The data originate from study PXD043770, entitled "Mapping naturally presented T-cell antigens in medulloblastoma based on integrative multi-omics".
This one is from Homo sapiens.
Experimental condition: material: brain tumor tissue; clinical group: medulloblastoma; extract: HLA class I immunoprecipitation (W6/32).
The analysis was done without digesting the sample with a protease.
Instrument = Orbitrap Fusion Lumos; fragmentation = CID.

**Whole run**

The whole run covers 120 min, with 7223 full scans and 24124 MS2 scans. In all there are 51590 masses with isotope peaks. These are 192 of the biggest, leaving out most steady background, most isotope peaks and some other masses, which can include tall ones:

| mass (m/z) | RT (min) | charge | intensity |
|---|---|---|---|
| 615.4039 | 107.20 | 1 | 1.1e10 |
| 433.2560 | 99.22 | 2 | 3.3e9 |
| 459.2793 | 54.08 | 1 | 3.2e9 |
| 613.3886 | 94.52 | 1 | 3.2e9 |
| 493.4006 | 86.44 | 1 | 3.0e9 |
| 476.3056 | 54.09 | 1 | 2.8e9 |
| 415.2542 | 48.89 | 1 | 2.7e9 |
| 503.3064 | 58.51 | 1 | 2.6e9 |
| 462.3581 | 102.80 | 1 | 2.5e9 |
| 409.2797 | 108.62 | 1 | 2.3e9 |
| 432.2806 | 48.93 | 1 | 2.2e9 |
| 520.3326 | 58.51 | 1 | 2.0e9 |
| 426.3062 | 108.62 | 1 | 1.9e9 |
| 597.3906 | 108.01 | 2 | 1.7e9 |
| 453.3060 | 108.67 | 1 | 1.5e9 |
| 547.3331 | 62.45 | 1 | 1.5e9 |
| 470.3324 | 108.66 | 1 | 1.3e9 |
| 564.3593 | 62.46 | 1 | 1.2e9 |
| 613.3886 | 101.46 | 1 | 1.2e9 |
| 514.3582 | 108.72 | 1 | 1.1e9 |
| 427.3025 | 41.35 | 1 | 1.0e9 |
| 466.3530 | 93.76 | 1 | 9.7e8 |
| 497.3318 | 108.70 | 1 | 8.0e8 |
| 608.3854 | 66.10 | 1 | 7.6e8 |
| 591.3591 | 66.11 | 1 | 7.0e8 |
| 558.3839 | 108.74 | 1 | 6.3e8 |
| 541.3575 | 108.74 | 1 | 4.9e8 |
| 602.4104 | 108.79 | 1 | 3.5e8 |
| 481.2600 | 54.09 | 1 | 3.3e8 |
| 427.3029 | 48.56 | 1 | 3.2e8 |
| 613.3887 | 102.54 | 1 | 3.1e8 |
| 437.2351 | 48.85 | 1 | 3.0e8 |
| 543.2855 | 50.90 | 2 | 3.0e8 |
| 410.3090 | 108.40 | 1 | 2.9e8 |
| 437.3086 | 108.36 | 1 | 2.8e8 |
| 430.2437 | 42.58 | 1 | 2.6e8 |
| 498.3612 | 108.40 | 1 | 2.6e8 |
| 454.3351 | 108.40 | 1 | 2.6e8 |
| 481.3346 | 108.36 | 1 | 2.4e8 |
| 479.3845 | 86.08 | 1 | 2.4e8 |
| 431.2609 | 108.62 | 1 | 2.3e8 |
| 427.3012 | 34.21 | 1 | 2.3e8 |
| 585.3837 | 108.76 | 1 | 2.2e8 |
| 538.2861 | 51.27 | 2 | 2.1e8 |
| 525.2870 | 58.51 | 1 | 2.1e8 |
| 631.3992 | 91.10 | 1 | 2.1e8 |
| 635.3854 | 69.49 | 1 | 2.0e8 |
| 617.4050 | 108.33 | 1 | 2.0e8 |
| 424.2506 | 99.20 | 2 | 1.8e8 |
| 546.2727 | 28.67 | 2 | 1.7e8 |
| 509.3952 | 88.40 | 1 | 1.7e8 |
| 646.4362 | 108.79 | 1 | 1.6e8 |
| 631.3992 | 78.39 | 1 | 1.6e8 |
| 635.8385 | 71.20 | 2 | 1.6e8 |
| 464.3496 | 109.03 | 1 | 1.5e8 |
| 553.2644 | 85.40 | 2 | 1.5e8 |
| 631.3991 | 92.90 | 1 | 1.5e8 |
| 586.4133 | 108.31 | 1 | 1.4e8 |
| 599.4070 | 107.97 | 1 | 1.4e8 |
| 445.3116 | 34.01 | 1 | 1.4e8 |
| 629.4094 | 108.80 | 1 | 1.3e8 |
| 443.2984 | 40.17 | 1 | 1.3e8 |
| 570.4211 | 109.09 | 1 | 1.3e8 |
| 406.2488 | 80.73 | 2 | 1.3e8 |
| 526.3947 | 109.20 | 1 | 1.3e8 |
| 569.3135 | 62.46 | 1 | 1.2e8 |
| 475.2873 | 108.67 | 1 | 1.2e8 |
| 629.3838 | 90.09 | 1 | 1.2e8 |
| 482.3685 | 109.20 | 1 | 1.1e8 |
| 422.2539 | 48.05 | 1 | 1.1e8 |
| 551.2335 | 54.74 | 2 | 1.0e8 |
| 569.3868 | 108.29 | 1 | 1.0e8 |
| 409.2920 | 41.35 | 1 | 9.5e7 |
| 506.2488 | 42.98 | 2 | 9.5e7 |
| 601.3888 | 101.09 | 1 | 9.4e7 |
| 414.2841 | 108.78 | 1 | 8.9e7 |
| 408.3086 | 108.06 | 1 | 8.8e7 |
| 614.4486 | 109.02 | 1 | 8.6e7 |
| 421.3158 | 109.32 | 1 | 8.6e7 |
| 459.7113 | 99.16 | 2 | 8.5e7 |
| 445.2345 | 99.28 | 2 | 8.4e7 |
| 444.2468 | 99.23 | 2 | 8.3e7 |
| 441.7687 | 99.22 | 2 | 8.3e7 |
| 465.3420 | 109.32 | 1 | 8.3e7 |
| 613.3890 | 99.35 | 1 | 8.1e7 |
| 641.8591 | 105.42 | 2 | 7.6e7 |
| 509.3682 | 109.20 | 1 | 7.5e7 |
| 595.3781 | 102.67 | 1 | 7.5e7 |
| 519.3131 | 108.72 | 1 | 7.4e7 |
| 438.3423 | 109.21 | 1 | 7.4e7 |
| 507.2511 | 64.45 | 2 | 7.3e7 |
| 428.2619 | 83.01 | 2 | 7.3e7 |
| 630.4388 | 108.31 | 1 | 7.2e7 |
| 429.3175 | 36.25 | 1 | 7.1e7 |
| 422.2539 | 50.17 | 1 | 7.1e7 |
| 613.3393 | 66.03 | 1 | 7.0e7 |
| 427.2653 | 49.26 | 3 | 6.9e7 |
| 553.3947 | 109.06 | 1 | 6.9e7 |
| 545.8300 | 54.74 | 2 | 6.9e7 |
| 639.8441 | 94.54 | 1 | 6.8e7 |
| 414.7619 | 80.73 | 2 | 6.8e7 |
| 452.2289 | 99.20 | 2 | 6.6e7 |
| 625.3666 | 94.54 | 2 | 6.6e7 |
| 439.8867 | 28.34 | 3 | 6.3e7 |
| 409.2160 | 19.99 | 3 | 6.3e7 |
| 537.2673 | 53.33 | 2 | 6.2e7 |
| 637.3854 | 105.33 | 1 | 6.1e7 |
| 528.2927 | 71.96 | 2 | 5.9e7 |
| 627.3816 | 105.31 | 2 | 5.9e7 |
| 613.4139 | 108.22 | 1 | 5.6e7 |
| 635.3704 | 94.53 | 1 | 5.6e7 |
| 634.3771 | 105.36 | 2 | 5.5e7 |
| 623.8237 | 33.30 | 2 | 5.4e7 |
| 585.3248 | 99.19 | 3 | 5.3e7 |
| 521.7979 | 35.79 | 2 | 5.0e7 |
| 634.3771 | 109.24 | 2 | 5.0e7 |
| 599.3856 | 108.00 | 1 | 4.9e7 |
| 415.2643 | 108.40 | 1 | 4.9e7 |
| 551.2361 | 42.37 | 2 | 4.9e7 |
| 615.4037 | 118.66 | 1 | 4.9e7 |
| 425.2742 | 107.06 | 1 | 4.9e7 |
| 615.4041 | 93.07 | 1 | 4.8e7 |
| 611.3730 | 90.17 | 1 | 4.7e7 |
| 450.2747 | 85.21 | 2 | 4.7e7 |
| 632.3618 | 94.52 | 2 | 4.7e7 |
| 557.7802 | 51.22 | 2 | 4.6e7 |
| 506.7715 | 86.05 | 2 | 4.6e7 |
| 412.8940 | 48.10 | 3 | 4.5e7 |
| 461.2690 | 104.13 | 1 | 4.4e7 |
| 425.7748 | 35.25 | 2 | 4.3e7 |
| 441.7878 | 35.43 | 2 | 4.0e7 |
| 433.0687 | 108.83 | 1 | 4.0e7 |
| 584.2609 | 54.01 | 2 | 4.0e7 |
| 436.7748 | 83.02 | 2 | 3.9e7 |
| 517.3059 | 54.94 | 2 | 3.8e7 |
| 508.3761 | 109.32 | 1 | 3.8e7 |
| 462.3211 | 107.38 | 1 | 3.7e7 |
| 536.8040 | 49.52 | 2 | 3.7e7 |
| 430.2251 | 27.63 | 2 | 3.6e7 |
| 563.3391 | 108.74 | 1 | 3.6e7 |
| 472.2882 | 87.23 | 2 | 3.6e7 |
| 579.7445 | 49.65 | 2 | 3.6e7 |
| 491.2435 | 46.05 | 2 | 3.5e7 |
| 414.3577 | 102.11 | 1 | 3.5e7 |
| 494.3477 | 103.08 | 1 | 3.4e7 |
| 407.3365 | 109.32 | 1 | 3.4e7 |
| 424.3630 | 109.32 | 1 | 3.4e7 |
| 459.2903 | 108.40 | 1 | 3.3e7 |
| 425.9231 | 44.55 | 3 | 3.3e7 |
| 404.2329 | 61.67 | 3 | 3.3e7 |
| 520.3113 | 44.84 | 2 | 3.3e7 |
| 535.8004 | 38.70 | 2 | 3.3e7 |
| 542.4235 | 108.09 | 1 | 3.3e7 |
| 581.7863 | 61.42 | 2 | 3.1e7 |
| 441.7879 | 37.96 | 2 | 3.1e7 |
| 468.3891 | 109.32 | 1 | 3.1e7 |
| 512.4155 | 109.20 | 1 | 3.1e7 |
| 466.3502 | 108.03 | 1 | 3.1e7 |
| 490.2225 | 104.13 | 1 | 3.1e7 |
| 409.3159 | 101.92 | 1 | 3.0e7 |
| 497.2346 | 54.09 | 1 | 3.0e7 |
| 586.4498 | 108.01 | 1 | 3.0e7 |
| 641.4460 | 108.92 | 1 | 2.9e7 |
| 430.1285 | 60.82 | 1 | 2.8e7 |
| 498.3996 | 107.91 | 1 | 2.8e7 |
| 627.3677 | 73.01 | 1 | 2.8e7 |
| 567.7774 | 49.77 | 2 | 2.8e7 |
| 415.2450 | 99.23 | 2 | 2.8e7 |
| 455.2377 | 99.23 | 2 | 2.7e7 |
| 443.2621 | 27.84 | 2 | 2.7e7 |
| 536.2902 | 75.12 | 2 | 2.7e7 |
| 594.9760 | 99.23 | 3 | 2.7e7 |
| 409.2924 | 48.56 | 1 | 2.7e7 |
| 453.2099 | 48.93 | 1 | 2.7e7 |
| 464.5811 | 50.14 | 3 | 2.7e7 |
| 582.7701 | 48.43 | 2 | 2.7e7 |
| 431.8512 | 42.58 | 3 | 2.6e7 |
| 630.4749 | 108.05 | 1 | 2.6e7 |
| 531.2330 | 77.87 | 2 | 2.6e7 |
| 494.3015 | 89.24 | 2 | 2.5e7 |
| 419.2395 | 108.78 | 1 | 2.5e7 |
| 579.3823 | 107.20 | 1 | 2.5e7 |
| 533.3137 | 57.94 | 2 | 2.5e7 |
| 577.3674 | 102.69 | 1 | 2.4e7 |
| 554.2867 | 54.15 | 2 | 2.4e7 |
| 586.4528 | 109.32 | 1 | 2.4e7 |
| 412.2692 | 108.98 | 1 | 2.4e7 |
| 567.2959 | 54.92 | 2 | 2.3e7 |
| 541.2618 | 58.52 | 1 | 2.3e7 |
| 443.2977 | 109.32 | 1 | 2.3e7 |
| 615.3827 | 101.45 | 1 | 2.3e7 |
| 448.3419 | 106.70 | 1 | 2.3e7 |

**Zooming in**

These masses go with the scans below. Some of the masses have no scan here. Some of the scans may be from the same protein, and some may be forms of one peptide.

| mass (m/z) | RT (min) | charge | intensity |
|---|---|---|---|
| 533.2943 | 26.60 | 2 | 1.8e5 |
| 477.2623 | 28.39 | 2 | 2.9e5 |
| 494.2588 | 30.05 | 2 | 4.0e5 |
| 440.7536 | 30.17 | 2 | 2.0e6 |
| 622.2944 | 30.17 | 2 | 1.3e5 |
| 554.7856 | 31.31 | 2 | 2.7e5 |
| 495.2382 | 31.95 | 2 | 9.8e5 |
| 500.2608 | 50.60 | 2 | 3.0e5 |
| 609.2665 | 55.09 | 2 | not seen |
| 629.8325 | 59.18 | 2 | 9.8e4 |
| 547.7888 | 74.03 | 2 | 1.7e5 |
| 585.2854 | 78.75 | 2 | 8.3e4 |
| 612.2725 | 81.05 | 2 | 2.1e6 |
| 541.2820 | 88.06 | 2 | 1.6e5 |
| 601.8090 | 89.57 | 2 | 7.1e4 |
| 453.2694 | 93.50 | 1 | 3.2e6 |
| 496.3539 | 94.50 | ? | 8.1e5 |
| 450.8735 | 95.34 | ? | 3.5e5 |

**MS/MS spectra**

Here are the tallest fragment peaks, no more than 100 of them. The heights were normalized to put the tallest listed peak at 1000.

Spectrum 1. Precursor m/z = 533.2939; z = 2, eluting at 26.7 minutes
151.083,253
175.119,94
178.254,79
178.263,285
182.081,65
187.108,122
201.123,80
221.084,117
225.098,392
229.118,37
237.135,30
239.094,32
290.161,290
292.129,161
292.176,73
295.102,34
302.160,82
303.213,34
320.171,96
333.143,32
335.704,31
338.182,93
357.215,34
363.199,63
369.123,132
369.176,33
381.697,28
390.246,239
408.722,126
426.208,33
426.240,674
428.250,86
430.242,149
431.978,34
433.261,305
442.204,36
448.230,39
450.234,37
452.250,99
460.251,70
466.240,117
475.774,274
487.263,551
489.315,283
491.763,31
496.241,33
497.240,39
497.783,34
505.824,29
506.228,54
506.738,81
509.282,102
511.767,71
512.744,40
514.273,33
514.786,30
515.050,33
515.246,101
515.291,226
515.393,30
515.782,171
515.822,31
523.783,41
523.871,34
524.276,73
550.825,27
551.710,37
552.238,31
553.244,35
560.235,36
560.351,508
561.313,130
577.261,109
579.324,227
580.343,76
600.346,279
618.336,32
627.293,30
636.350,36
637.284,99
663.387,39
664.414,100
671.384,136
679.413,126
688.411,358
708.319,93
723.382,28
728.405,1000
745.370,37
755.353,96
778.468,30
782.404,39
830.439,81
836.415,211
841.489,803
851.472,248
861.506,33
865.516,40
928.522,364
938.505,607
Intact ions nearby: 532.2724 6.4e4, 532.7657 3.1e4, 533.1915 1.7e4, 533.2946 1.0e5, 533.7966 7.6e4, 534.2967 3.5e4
Potential peptides: {"HSIGALGPTGR": "99%"}
Fragment matches:
y1: 175.119
b2: 225.098
b3-H2O: 320.171
b3: 338.182
b9-H2O++: 408.722
y4: 430.242
b5-H2O: 448.230
b5: 466.240
y5: 487.263
b6-H2O: 561.313
b6: 579.324
y6: 600.346
b7-H2O: 618.336
b7: 636.350
y7: 671.384
y8: 728.405
y9: 841.489
y10: 928.522

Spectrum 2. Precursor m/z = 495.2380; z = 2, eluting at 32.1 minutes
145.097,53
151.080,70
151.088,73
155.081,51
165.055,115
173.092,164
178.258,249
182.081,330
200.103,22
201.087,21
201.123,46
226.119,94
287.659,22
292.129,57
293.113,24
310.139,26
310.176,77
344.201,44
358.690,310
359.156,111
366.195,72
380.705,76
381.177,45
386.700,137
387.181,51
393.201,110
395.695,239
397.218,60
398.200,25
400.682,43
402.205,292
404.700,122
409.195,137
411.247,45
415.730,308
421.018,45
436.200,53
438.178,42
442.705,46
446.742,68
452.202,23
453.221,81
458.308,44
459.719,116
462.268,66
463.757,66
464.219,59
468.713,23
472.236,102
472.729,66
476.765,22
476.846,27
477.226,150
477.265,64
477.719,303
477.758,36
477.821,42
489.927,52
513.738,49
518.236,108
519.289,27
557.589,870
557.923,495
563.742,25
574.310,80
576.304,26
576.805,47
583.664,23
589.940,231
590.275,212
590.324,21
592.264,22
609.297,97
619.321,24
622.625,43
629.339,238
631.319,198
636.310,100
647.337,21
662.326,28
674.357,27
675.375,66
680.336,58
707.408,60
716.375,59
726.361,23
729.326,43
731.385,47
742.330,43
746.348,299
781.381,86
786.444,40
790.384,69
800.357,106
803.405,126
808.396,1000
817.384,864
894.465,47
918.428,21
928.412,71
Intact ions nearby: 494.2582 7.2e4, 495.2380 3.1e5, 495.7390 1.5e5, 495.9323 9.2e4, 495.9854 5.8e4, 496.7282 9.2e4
Potential peptides: {"ATADLHAQY": "99%"}
Fragment matches:
a2: 145.097
b2-H2O: 155.081
b2: 173.092
y1: 182.081
b3-H2O: 226.119
y2-H2O: 292.129
y2-NH3: 293.113
y2: 310.139
b4: 359.156
y3: 381.177
b8-H2O++: 395.695
y7-NH3++: 400.682
b8++: 404.700
y7++: 409.195
y8++: 459.719
b5: 472.236
y4: 518.236
b6: 609.297
y5: 631.319
b7-H2O: 662.326
b7: 680.336
y6-NH3: 729.326
y6: 746.348
b8-H2O: 790.384
y7-NH3: 800.357
b8: 808.396
y7: 817.384
y8: 918.428

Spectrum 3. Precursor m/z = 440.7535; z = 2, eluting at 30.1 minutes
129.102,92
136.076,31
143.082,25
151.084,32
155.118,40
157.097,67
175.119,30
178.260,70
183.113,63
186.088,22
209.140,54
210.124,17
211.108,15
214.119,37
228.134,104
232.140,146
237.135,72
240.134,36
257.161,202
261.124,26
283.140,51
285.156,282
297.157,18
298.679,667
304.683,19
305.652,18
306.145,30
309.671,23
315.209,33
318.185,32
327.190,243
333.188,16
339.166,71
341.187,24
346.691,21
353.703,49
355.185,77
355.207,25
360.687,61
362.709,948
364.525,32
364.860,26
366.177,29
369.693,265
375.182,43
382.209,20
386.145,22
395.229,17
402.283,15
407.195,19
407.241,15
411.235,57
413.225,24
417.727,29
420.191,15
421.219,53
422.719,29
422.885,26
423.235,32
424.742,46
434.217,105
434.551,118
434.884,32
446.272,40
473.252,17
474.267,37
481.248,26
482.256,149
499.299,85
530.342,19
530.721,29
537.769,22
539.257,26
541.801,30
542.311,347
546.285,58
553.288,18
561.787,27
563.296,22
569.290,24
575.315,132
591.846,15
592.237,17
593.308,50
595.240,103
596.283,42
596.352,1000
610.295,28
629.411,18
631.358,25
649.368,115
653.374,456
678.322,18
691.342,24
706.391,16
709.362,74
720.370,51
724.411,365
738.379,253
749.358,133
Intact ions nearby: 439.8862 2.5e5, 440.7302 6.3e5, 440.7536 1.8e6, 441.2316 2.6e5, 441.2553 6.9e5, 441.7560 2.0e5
Potential peptides: {"GVAGPGPIGR": "99%"}
Fragment matches:
a2: 129.102
b2: 157.097
y1: 175.119
b3-H2O: 210.124
b3: 228.134
y2: 232.140
a4: 257.161
int. AGPG: 283.140
b4: 285.156
y6++: 298.679
y7++: 327.190
y8++: 362.709
b5: 382.209
b6-H2O: 421.219
y5: 499.299
y6: 596.352
b8-H2O: 631.358
b8: 649.368
y7: 653.374
b9: 706.391
y8: 724.411
Likely interfering peptide: HVPEVEVQVKR [z=3] - b2 237.135, y3 402.283, y4 530.342, y5 629.411, b6 691.342

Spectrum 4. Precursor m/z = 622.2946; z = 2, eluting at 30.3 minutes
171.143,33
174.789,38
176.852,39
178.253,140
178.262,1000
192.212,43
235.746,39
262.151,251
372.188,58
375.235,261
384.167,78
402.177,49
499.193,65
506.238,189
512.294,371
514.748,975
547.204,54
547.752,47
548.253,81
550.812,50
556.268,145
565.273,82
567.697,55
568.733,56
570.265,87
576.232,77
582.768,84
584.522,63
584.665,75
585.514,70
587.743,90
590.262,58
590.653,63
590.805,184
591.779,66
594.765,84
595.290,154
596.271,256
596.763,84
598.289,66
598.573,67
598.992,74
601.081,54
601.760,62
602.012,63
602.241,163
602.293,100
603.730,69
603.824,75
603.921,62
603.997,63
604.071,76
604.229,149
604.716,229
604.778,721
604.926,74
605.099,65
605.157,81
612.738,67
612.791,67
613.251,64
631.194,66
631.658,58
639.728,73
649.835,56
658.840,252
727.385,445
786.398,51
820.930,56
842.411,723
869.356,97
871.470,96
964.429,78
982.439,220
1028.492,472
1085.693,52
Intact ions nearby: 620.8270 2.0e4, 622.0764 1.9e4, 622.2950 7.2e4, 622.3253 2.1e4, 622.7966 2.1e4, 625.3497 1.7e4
Potential peptides: {"WGASDSHAGVRT": "65%"}
Fragment matches:
y3: 375.235
b4-H2O: 384.167
b4: 402.177
b5-H2O: 499.193
y7: 727.385
y8: 842.411
b9: 869.356

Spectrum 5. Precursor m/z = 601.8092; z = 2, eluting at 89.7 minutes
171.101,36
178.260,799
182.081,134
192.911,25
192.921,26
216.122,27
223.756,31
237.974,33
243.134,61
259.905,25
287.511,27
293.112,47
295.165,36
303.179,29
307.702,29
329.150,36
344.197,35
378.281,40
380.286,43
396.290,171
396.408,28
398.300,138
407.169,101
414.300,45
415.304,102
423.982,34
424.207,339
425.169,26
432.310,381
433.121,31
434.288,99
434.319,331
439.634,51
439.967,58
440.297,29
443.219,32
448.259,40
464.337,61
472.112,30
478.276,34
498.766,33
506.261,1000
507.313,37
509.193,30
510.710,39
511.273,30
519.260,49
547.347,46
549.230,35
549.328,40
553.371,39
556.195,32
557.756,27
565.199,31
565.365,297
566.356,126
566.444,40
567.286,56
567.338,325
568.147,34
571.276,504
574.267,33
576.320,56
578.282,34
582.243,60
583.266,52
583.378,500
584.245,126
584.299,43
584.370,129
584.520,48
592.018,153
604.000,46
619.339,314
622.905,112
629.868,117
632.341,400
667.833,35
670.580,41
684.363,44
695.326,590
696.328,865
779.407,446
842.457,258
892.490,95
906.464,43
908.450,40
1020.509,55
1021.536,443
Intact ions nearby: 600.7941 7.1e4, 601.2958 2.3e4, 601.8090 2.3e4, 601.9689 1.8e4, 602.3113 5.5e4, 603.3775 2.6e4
Potential peptides: {"NIQYLFLEY": "99%"}
Fragment matches:
y1: 182.081
y2-H2O: 293.112
y3: 424.207
b4: 519.260
y4: 571.276
b5: 632.341
y5: 684.363
b6: 779.407
b7: 892.490
b8: 1021.536

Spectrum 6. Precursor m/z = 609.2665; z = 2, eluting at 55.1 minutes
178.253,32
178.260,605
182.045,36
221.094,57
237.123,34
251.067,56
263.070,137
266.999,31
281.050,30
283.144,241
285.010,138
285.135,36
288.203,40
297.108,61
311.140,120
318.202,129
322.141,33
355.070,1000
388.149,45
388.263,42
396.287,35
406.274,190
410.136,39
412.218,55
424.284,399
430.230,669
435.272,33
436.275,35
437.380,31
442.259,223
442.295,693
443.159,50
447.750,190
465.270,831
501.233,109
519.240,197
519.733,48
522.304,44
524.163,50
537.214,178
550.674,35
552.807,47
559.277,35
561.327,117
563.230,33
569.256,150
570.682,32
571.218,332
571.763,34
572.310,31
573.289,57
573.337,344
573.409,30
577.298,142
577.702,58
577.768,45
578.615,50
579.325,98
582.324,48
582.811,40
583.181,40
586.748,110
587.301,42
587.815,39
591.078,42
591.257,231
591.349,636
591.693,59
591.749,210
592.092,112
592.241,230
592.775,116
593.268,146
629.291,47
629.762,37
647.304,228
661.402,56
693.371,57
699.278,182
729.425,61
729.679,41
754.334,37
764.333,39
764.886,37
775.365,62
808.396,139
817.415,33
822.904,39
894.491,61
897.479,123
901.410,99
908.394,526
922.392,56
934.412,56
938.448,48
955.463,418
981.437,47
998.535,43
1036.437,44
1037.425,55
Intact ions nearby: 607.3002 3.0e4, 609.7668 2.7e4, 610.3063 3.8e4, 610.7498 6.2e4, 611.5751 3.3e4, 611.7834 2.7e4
Potential peptides: {"DM[Oxidation]FDNGSFLR": "90%"}
Fragment matches:
b2: 263.070
y2: 288.203
b3: 410.136
y3: 435.272
y4: 522.304
y5: 579.325
y6: 693.371
y7: 808.396
y8: 955.463

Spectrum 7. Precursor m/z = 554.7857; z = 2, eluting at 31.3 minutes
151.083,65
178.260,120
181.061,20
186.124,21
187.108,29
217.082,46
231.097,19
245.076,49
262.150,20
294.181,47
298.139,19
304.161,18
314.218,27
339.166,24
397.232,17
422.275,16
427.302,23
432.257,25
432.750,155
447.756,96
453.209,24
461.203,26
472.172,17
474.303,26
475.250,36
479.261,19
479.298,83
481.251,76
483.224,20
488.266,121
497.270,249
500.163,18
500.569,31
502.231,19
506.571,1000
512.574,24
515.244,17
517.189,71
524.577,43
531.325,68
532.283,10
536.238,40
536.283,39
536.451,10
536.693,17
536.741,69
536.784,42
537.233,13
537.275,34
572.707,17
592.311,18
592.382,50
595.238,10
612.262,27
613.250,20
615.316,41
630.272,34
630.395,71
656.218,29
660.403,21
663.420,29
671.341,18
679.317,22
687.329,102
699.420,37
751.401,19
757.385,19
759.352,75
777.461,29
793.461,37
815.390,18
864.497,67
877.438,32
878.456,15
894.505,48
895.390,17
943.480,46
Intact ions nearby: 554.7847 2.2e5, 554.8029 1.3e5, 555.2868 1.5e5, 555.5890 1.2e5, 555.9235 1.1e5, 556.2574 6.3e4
Potential peptides: {"DESNALGKKF": "99%"}
Fragment matches:
a2: 217.082
b2: 245.076
y2: 294.181
int. GKK: 314.218
y3: 422.275
int. LGKK: 427.302
y8++: 432.750
y4: 479.298
y9-H2O++: 488.266
y9++: 497.270
b5-NH3: 500.163
b5: 517.189
y5: 592.382
b6-H2O: 612.262
b6-NH3: 613.250
b6: 630.272
y6: 663.420
y7: 777.461
b8: 815.390
y8: 864.497
b9: 943.480

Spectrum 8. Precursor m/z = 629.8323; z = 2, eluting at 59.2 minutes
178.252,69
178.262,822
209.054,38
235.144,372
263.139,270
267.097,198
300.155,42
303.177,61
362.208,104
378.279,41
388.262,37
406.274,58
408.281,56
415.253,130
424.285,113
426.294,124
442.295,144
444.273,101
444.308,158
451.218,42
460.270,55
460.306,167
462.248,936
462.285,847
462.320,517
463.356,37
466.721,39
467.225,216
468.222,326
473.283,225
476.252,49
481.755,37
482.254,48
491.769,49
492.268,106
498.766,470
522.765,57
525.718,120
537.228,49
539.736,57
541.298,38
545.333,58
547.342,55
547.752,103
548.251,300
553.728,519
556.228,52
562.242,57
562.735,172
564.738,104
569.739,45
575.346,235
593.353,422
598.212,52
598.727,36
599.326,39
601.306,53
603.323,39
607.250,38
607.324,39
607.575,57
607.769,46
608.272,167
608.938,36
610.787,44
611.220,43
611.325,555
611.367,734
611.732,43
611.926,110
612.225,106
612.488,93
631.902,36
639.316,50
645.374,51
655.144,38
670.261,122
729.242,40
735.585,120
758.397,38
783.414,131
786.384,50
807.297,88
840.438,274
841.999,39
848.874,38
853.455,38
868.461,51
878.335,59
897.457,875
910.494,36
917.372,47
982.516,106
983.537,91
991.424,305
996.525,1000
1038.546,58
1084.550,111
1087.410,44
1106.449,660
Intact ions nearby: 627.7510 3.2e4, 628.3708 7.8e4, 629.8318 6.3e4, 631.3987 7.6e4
Potential peptides: {"YVVGGYFGIQR": "99%"}
Fragment matches:
a2: 235.144
b2: 263.139
y2: 303.177
b3: 362.208
y4: 473.283
b5: 476.252
y9++: 498.766
y5-NH3: 603.323
b6: 639.316
y6: 783.414
b7: 786.384
y7: 840.438
y8: 897.457
y9: 996.525
b10: 1084.550

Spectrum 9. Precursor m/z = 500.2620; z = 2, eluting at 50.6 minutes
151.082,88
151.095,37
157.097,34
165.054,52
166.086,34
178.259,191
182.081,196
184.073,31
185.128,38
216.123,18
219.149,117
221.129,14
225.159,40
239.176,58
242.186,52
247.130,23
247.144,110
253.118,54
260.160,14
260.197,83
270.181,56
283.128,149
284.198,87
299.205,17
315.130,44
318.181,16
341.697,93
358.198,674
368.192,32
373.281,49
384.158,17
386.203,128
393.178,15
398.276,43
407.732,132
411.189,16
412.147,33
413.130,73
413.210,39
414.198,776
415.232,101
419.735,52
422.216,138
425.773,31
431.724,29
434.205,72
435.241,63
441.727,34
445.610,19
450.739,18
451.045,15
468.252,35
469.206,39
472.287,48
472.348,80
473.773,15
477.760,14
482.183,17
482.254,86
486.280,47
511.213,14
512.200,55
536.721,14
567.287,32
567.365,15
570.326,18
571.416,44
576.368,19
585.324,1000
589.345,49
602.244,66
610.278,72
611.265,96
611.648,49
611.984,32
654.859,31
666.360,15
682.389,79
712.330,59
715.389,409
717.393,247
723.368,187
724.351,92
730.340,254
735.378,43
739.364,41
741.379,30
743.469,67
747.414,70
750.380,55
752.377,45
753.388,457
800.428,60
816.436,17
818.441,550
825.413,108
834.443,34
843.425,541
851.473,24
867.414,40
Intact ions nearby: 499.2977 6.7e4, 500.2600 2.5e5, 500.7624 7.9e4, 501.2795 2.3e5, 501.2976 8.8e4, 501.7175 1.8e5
Potential peptides: {"GVLKDGFTY": "99%"}
Fragment matches:
b2: 157.097
y1: 182.081
a3: 242.186
b3: 270.181
y2: 283.128
b4: 398.276
y7-H2O++: 413.210
y7++: 422.216
y4-H2O: 469.206
b6: 570.326
y5: 602.244
y6-H2O: 712.330
b7: 717.393
y6: 730.340
b8-H2O: 800.428
b8: 818.441
y7-H2O: 825.413
y7: 843.425
Likely interfering peptide: QEGDVVLKI [z=2] - y2 260.197, b3 315.130, y3 373.281, y4 472.348, y5 571.416, b7 741.379, y7 743.469

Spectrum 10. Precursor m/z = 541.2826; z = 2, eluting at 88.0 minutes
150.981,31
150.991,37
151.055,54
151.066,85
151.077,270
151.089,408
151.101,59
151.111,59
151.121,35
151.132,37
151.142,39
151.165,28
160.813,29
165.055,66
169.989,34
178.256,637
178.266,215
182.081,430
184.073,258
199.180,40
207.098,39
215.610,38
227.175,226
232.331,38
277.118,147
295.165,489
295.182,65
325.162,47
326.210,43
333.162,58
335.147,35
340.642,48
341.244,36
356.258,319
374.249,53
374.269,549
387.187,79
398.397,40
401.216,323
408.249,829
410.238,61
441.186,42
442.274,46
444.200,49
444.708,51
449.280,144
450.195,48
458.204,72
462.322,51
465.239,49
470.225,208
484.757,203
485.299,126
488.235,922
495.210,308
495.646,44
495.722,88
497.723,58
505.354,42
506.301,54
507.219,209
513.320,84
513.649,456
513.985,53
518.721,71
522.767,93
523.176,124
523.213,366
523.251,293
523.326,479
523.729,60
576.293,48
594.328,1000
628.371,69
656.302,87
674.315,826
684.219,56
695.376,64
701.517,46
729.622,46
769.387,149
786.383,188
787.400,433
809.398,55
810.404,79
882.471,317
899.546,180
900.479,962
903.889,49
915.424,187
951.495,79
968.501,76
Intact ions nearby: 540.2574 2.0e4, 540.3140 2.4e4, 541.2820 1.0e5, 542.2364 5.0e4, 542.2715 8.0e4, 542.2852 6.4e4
Potential peptides: {"GTIDTWLLY": "99%"}
Fragment matches:
y1: 182.081
int. LL-CO: 199.180
int. LL: 227.175
y2: 295.165
b4: 387.187
int. TWL: 401.216
y3: 408.249
b5-H2O: 470.225
b5: 488.235
y4: 594.328
b6-H2O: 656.302
b6: 674.315
y5: 695.376
b7-H2O: 769.387
b7: 787.400
y6: 810.404
b8-H2O: 882.471
b8: 900.479

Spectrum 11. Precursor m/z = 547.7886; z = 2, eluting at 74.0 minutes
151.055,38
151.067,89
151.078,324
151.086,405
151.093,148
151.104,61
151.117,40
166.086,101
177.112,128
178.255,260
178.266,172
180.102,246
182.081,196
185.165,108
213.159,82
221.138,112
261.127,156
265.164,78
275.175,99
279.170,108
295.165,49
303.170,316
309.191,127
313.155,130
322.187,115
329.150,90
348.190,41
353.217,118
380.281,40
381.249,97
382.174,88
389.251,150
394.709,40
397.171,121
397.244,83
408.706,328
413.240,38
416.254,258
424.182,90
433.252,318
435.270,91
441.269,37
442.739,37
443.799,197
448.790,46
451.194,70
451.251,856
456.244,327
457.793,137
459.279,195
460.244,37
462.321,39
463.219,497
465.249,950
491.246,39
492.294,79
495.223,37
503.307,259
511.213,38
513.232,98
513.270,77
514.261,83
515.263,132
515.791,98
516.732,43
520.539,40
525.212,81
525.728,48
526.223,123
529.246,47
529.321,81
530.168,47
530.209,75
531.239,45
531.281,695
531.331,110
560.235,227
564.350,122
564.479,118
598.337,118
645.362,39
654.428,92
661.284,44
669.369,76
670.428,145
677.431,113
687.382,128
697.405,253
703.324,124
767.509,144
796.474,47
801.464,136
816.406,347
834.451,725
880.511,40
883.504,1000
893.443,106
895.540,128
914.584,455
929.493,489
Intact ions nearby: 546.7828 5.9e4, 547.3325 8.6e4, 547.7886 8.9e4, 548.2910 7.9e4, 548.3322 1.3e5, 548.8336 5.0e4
Potential peptides: {"LM[Oxidation]FTGHLLF": "99%"}
Fragment matches:
y1: 166.086
b2: 261.127
y4++: 265.164
y2: 279.170
b7++: 408.706
b8-H2O++: 456.244
b8++: 465.249
y8++: 491.246
precursor-CH4SO++: 515.791
y6-H2O: 669.369
y6: 687.382
b6: 703.324
b7: 816.406
y7: 834.451
b8: 929.493
Likely interfering peptide: AEAFLLRLY [z=2] - y1 182.081, y2 295.165, y4 564.350, b6 645.362, y5 677.431, b7 801.464, y7 895.540

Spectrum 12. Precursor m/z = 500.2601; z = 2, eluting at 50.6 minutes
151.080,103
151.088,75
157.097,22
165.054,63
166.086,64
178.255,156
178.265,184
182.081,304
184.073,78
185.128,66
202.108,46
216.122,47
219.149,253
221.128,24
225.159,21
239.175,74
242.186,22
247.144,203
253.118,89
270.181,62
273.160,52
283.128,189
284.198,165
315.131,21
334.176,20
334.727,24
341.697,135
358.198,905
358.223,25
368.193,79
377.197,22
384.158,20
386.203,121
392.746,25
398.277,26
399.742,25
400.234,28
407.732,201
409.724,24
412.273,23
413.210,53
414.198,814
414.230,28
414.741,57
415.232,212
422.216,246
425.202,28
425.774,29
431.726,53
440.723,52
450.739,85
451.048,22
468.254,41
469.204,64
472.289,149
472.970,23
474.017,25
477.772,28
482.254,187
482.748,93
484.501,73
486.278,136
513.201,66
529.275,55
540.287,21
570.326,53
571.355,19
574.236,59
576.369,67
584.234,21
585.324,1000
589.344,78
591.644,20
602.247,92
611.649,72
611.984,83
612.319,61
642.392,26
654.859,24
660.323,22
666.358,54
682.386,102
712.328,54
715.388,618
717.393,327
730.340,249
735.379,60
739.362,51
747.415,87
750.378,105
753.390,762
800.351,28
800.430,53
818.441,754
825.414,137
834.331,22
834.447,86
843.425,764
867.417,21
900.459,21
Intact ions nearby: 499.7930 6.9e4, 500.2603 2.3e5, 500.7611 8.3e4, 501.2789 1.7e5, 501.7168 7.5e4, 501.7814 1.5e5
The same precursor as scan 9 and at about the same time. The peaks in common include scan 9's b7, b8, y1, y2, y5, y6, y7 and y7++.
Potential peptides: {"GVLKDGFTY": "99%"}
Fragment matches:
b2: 157.097
y1: 182.081
a3: 242.186
b3: 270.181
y2: 283.128
b4: 398.277
b8++: 409.724
y7-H2O++: 413.210
y7++: 422.216
y4-H2O: 469.204
b6: 570.326
y5-H2O: 584.234
y5: 602.247
y6-H2O: 712.328
b7: 717.393
y6: 730.340
b8-H2O: 800.430
b8: 818.441
y7-H2O: 825.414
y7: 843.425

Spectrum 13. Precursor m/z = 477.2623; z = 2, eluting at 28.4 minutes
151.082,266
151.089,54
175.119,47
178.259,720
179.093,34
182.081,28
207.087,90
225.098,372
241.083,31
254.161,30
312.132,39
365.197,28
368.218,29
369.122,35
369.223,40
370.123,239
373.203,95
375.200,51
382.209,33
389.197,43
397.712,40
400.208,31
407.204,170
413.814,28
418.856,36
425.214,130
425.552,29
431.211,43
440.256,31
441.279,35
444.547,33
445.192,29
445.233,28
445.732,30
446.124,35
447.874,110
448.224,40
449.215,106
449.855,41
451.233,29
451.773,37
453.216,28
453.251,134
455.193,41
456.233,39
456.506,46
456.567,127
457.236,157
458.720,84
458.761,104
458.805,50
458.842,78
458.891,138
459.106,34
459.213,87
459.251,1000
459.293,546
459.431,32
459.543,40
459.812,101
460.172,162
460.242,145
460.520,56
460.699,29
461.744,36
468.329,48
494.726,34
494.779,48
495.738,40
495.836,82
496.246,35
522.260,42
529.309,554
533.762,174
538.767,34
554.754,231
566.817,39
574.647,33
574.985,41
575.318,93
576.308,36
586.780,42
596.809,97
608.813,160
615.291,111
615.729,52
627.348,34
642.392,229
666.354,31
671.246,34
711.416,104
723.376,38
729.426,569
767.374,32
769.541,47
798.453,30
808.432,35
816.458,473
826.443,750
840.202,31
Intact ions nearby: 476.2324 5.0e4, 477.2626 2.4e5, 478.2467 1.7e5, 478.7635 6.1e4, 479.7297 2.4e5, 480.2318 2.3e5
Potential peptides: {"HSSLPGLSR": "99%"}
Fragment matches:
y1: 175.119
b2-H2O: 207.087
b2: 225.098
b3: 312.132
b4-H2O: 407.204
b4: 425.214
y5: 529.309
y6: 642.392
y7-H2O: 711.416
y7: 729.426
y8-H2O: 798.453
y8: 816.458

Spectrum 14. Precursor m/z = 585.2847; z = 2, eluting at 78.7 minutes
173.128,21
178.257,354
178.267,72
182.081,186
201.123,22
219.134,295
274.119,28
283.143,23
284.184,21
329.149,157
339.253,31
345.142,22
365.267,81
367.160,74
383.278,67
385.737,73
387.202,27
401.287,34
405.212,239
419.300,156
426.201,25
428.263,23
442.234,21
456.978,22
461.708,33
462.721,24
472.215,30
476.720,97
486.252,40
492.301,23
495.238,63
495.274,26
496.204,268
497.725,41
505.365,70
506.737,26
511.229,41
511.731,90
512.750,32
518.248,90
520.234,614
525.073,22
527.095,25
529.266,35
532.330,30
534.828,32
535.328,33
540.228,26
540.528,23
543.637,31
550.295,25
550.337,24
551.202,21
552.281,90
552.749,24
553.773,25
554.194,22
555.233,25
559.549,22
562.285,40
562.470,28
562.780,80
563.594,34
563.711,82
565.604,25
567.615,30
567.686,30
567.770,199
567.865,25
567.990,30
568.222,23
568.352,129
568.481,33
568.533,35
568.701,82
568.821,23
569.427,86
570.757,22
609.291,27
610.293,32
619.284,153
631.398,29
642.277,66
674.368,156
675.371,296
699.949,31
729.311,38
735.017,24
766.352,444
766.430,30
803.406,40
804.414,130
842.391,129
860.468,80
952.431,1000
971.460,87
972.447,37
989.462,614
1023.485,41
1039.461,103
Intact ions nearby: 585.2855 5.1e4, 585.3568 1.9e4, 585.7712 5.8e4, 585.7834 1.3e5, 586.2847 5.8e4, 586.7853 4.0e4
Potential peptides: {"WFQVIEANY": "85%"}
Fragment matches:
y1: 182.081
y3: 367.160
y4: 496.204
y5: 609.291
b5: 674.368
b6: 803.406
b8-NH3: 971.460
Likely interfering peptide: YVYTDSLFY [z=2] - y2 329.149, b3 426.201, y3 442.234, y4 529.266, b5 642.277, b6 729.311, b7 842.391, b8 989.462

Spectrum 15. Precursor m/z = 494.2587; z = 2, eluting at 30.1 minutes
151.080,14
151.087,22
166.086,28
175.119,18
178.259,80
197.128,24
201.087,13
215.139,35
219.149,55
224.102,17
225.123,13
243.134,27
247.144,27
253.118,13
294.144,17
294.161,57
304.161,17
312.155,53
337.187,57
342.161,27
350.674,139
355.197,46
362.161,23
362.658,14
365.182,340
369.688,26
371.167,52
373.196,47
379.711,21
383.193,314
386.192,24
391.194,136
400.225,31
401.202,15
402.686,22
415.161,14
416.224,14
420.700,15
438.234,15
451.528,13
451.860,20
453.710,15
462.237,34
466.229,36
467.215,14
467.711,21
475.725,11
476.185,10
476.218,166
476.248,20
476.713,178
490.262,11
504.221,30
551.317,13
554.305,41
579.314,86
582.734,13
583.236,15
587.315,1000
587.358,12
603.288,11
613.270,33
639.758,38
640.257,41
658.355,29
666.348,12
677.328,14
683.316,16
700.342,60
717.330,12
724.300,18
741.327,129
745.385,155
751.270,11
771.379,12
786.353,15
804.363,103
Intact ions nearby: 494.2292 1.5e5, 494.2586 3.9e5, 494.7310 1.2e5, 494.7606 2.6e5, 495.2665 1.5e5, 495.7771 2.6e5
Potential peptides: {"EISAPVSER": "99%"}
Fragment matches:
y1: 175.119
int. PV: 197.128
a2: 215.139
b2-H2O: 225.123
b2: 243.134
y5++: 294.161
y2: 304.161
b3-H2O: 312.155
int. SAPV: 355.197
y7++: 373.196
b4-H2O: 383.193
y3: 391.194
b4: 401.202
y4: 490.262
b6-H2O: 579.314
y5: 587.315
y6: 658.355
b7-H2O: 666.348
y7: 745.385

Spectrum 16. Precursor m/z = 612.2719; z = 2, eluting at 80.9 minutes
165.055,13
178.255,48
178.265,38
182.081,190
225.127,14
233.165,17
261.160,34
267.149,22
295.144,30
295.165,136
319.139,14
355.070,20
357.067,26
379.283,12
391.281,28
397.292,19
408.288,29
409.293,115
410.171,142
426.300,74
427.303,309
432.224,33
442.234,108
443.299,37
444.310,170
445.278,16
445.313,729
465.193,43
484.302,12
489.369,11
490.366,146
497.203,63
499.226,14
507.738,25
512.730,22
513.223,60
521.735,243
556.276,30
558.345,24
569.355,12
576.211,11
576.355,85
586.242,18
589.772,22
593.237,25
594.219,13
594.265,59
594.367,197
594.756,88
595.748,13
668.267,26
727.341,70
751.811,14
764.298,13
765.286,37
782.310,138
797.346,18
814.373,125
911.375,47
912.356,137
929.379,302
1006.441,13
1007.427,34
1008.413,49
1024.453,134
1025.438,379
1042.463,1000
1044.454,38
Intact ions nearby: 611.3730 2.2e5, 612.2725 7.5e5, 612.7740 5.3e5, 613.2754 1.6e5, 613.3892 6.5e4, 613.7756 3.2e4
Potential peptides: {"FFDSNGNFLY": "99%"}
Fragment matches:
y1: 182.081
int. FL-CO: 233.165
int. FL: 261.160
a2: 267.149
b2: 295.144
y2: 295.165
int. GNF: 319.139
b3: 410.171
int. GNFL: 432.224
y3: 442.234
b4: 497.203
y4: 556.276
b5-H2O: 593.237
b5-NH3: 594.219
b6: 668.267
y6: 727.341
b7-H2O: 764.298
b7-NH3: 765.286
b7: 782.310
y7-NH3: 797.346
y7: 814.373
b8-H2O: 911.375
b8-NH3: 912.356
b8: 929.379
b9-H2O: 1024.453
b9-NH3: 1025.438
b9: 1042.463

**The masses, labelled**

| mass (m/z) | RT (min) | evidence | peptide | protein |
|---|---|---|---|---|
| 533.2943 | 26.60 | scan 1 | HSIGALGPTGR | SPTLC2 |
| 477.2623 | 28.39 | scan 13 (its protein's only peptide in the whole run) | HSSLPGLSR | DMXL1 (rests on one peptide) |
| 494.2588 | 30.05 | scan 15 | EISAPVSER | TMEM35B |
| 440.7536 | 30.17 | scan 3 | GVAGPGPIGR | NGRN |
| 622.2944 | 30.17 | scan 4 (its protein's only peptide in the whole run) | WGASDSHAGVRT (uncertain) | PSD4, if the peptide is right (rests on one peptide) |
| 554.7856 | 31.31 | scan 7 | DESNALGKKF | GTF2H5 |
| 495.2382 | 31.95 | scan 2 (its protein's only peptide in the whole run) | ATADLHAQY | NLGN4X (or a close relative) (rests on one peptide) |
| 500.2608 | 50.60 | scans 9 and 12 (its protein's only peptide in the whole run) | GVLKDGFTY | NAA60 (rests on one peptide) |
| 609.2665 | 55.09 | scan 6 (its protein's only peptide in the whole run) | DM[Oxidation]FDNGSFLR | FOXD4L1 (or a close relative) (rests on one peptide) |
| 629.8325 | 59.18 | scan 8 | YVVGGYFGIQR | ENC1 |
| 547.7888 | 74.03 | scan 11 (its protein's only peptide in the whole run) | LM[Oxidation]FTGHLLF | DSEL (rests on one peptide) |
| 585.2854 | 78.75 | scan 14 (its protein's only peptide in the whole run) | WFQVIEANY | PDE8B (rests on one peptide) |
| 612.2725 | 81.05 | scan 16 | FFDSNGNFLY | NGRN |
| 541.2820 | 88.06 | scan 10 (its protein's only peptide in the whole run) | GTIDTWLLY | GK5 (rests on one peptide) |
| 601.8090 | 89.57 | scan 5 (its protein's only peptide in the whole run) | NIQYLFLEY | CHEK1 (rests on one peptide) |
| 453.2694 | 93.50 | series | probably a PEG-type polymer or detergent, in a series with steps of C2H4O | - |
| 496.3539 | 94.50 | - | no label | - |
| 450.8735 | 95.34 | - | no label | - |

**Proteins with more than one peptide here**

- Scans 3 and 16: 2 peptides of Neugrin (NGRN, Q9NPE2). These scans cover residues 26-35 and 280-289 of its 291 residues.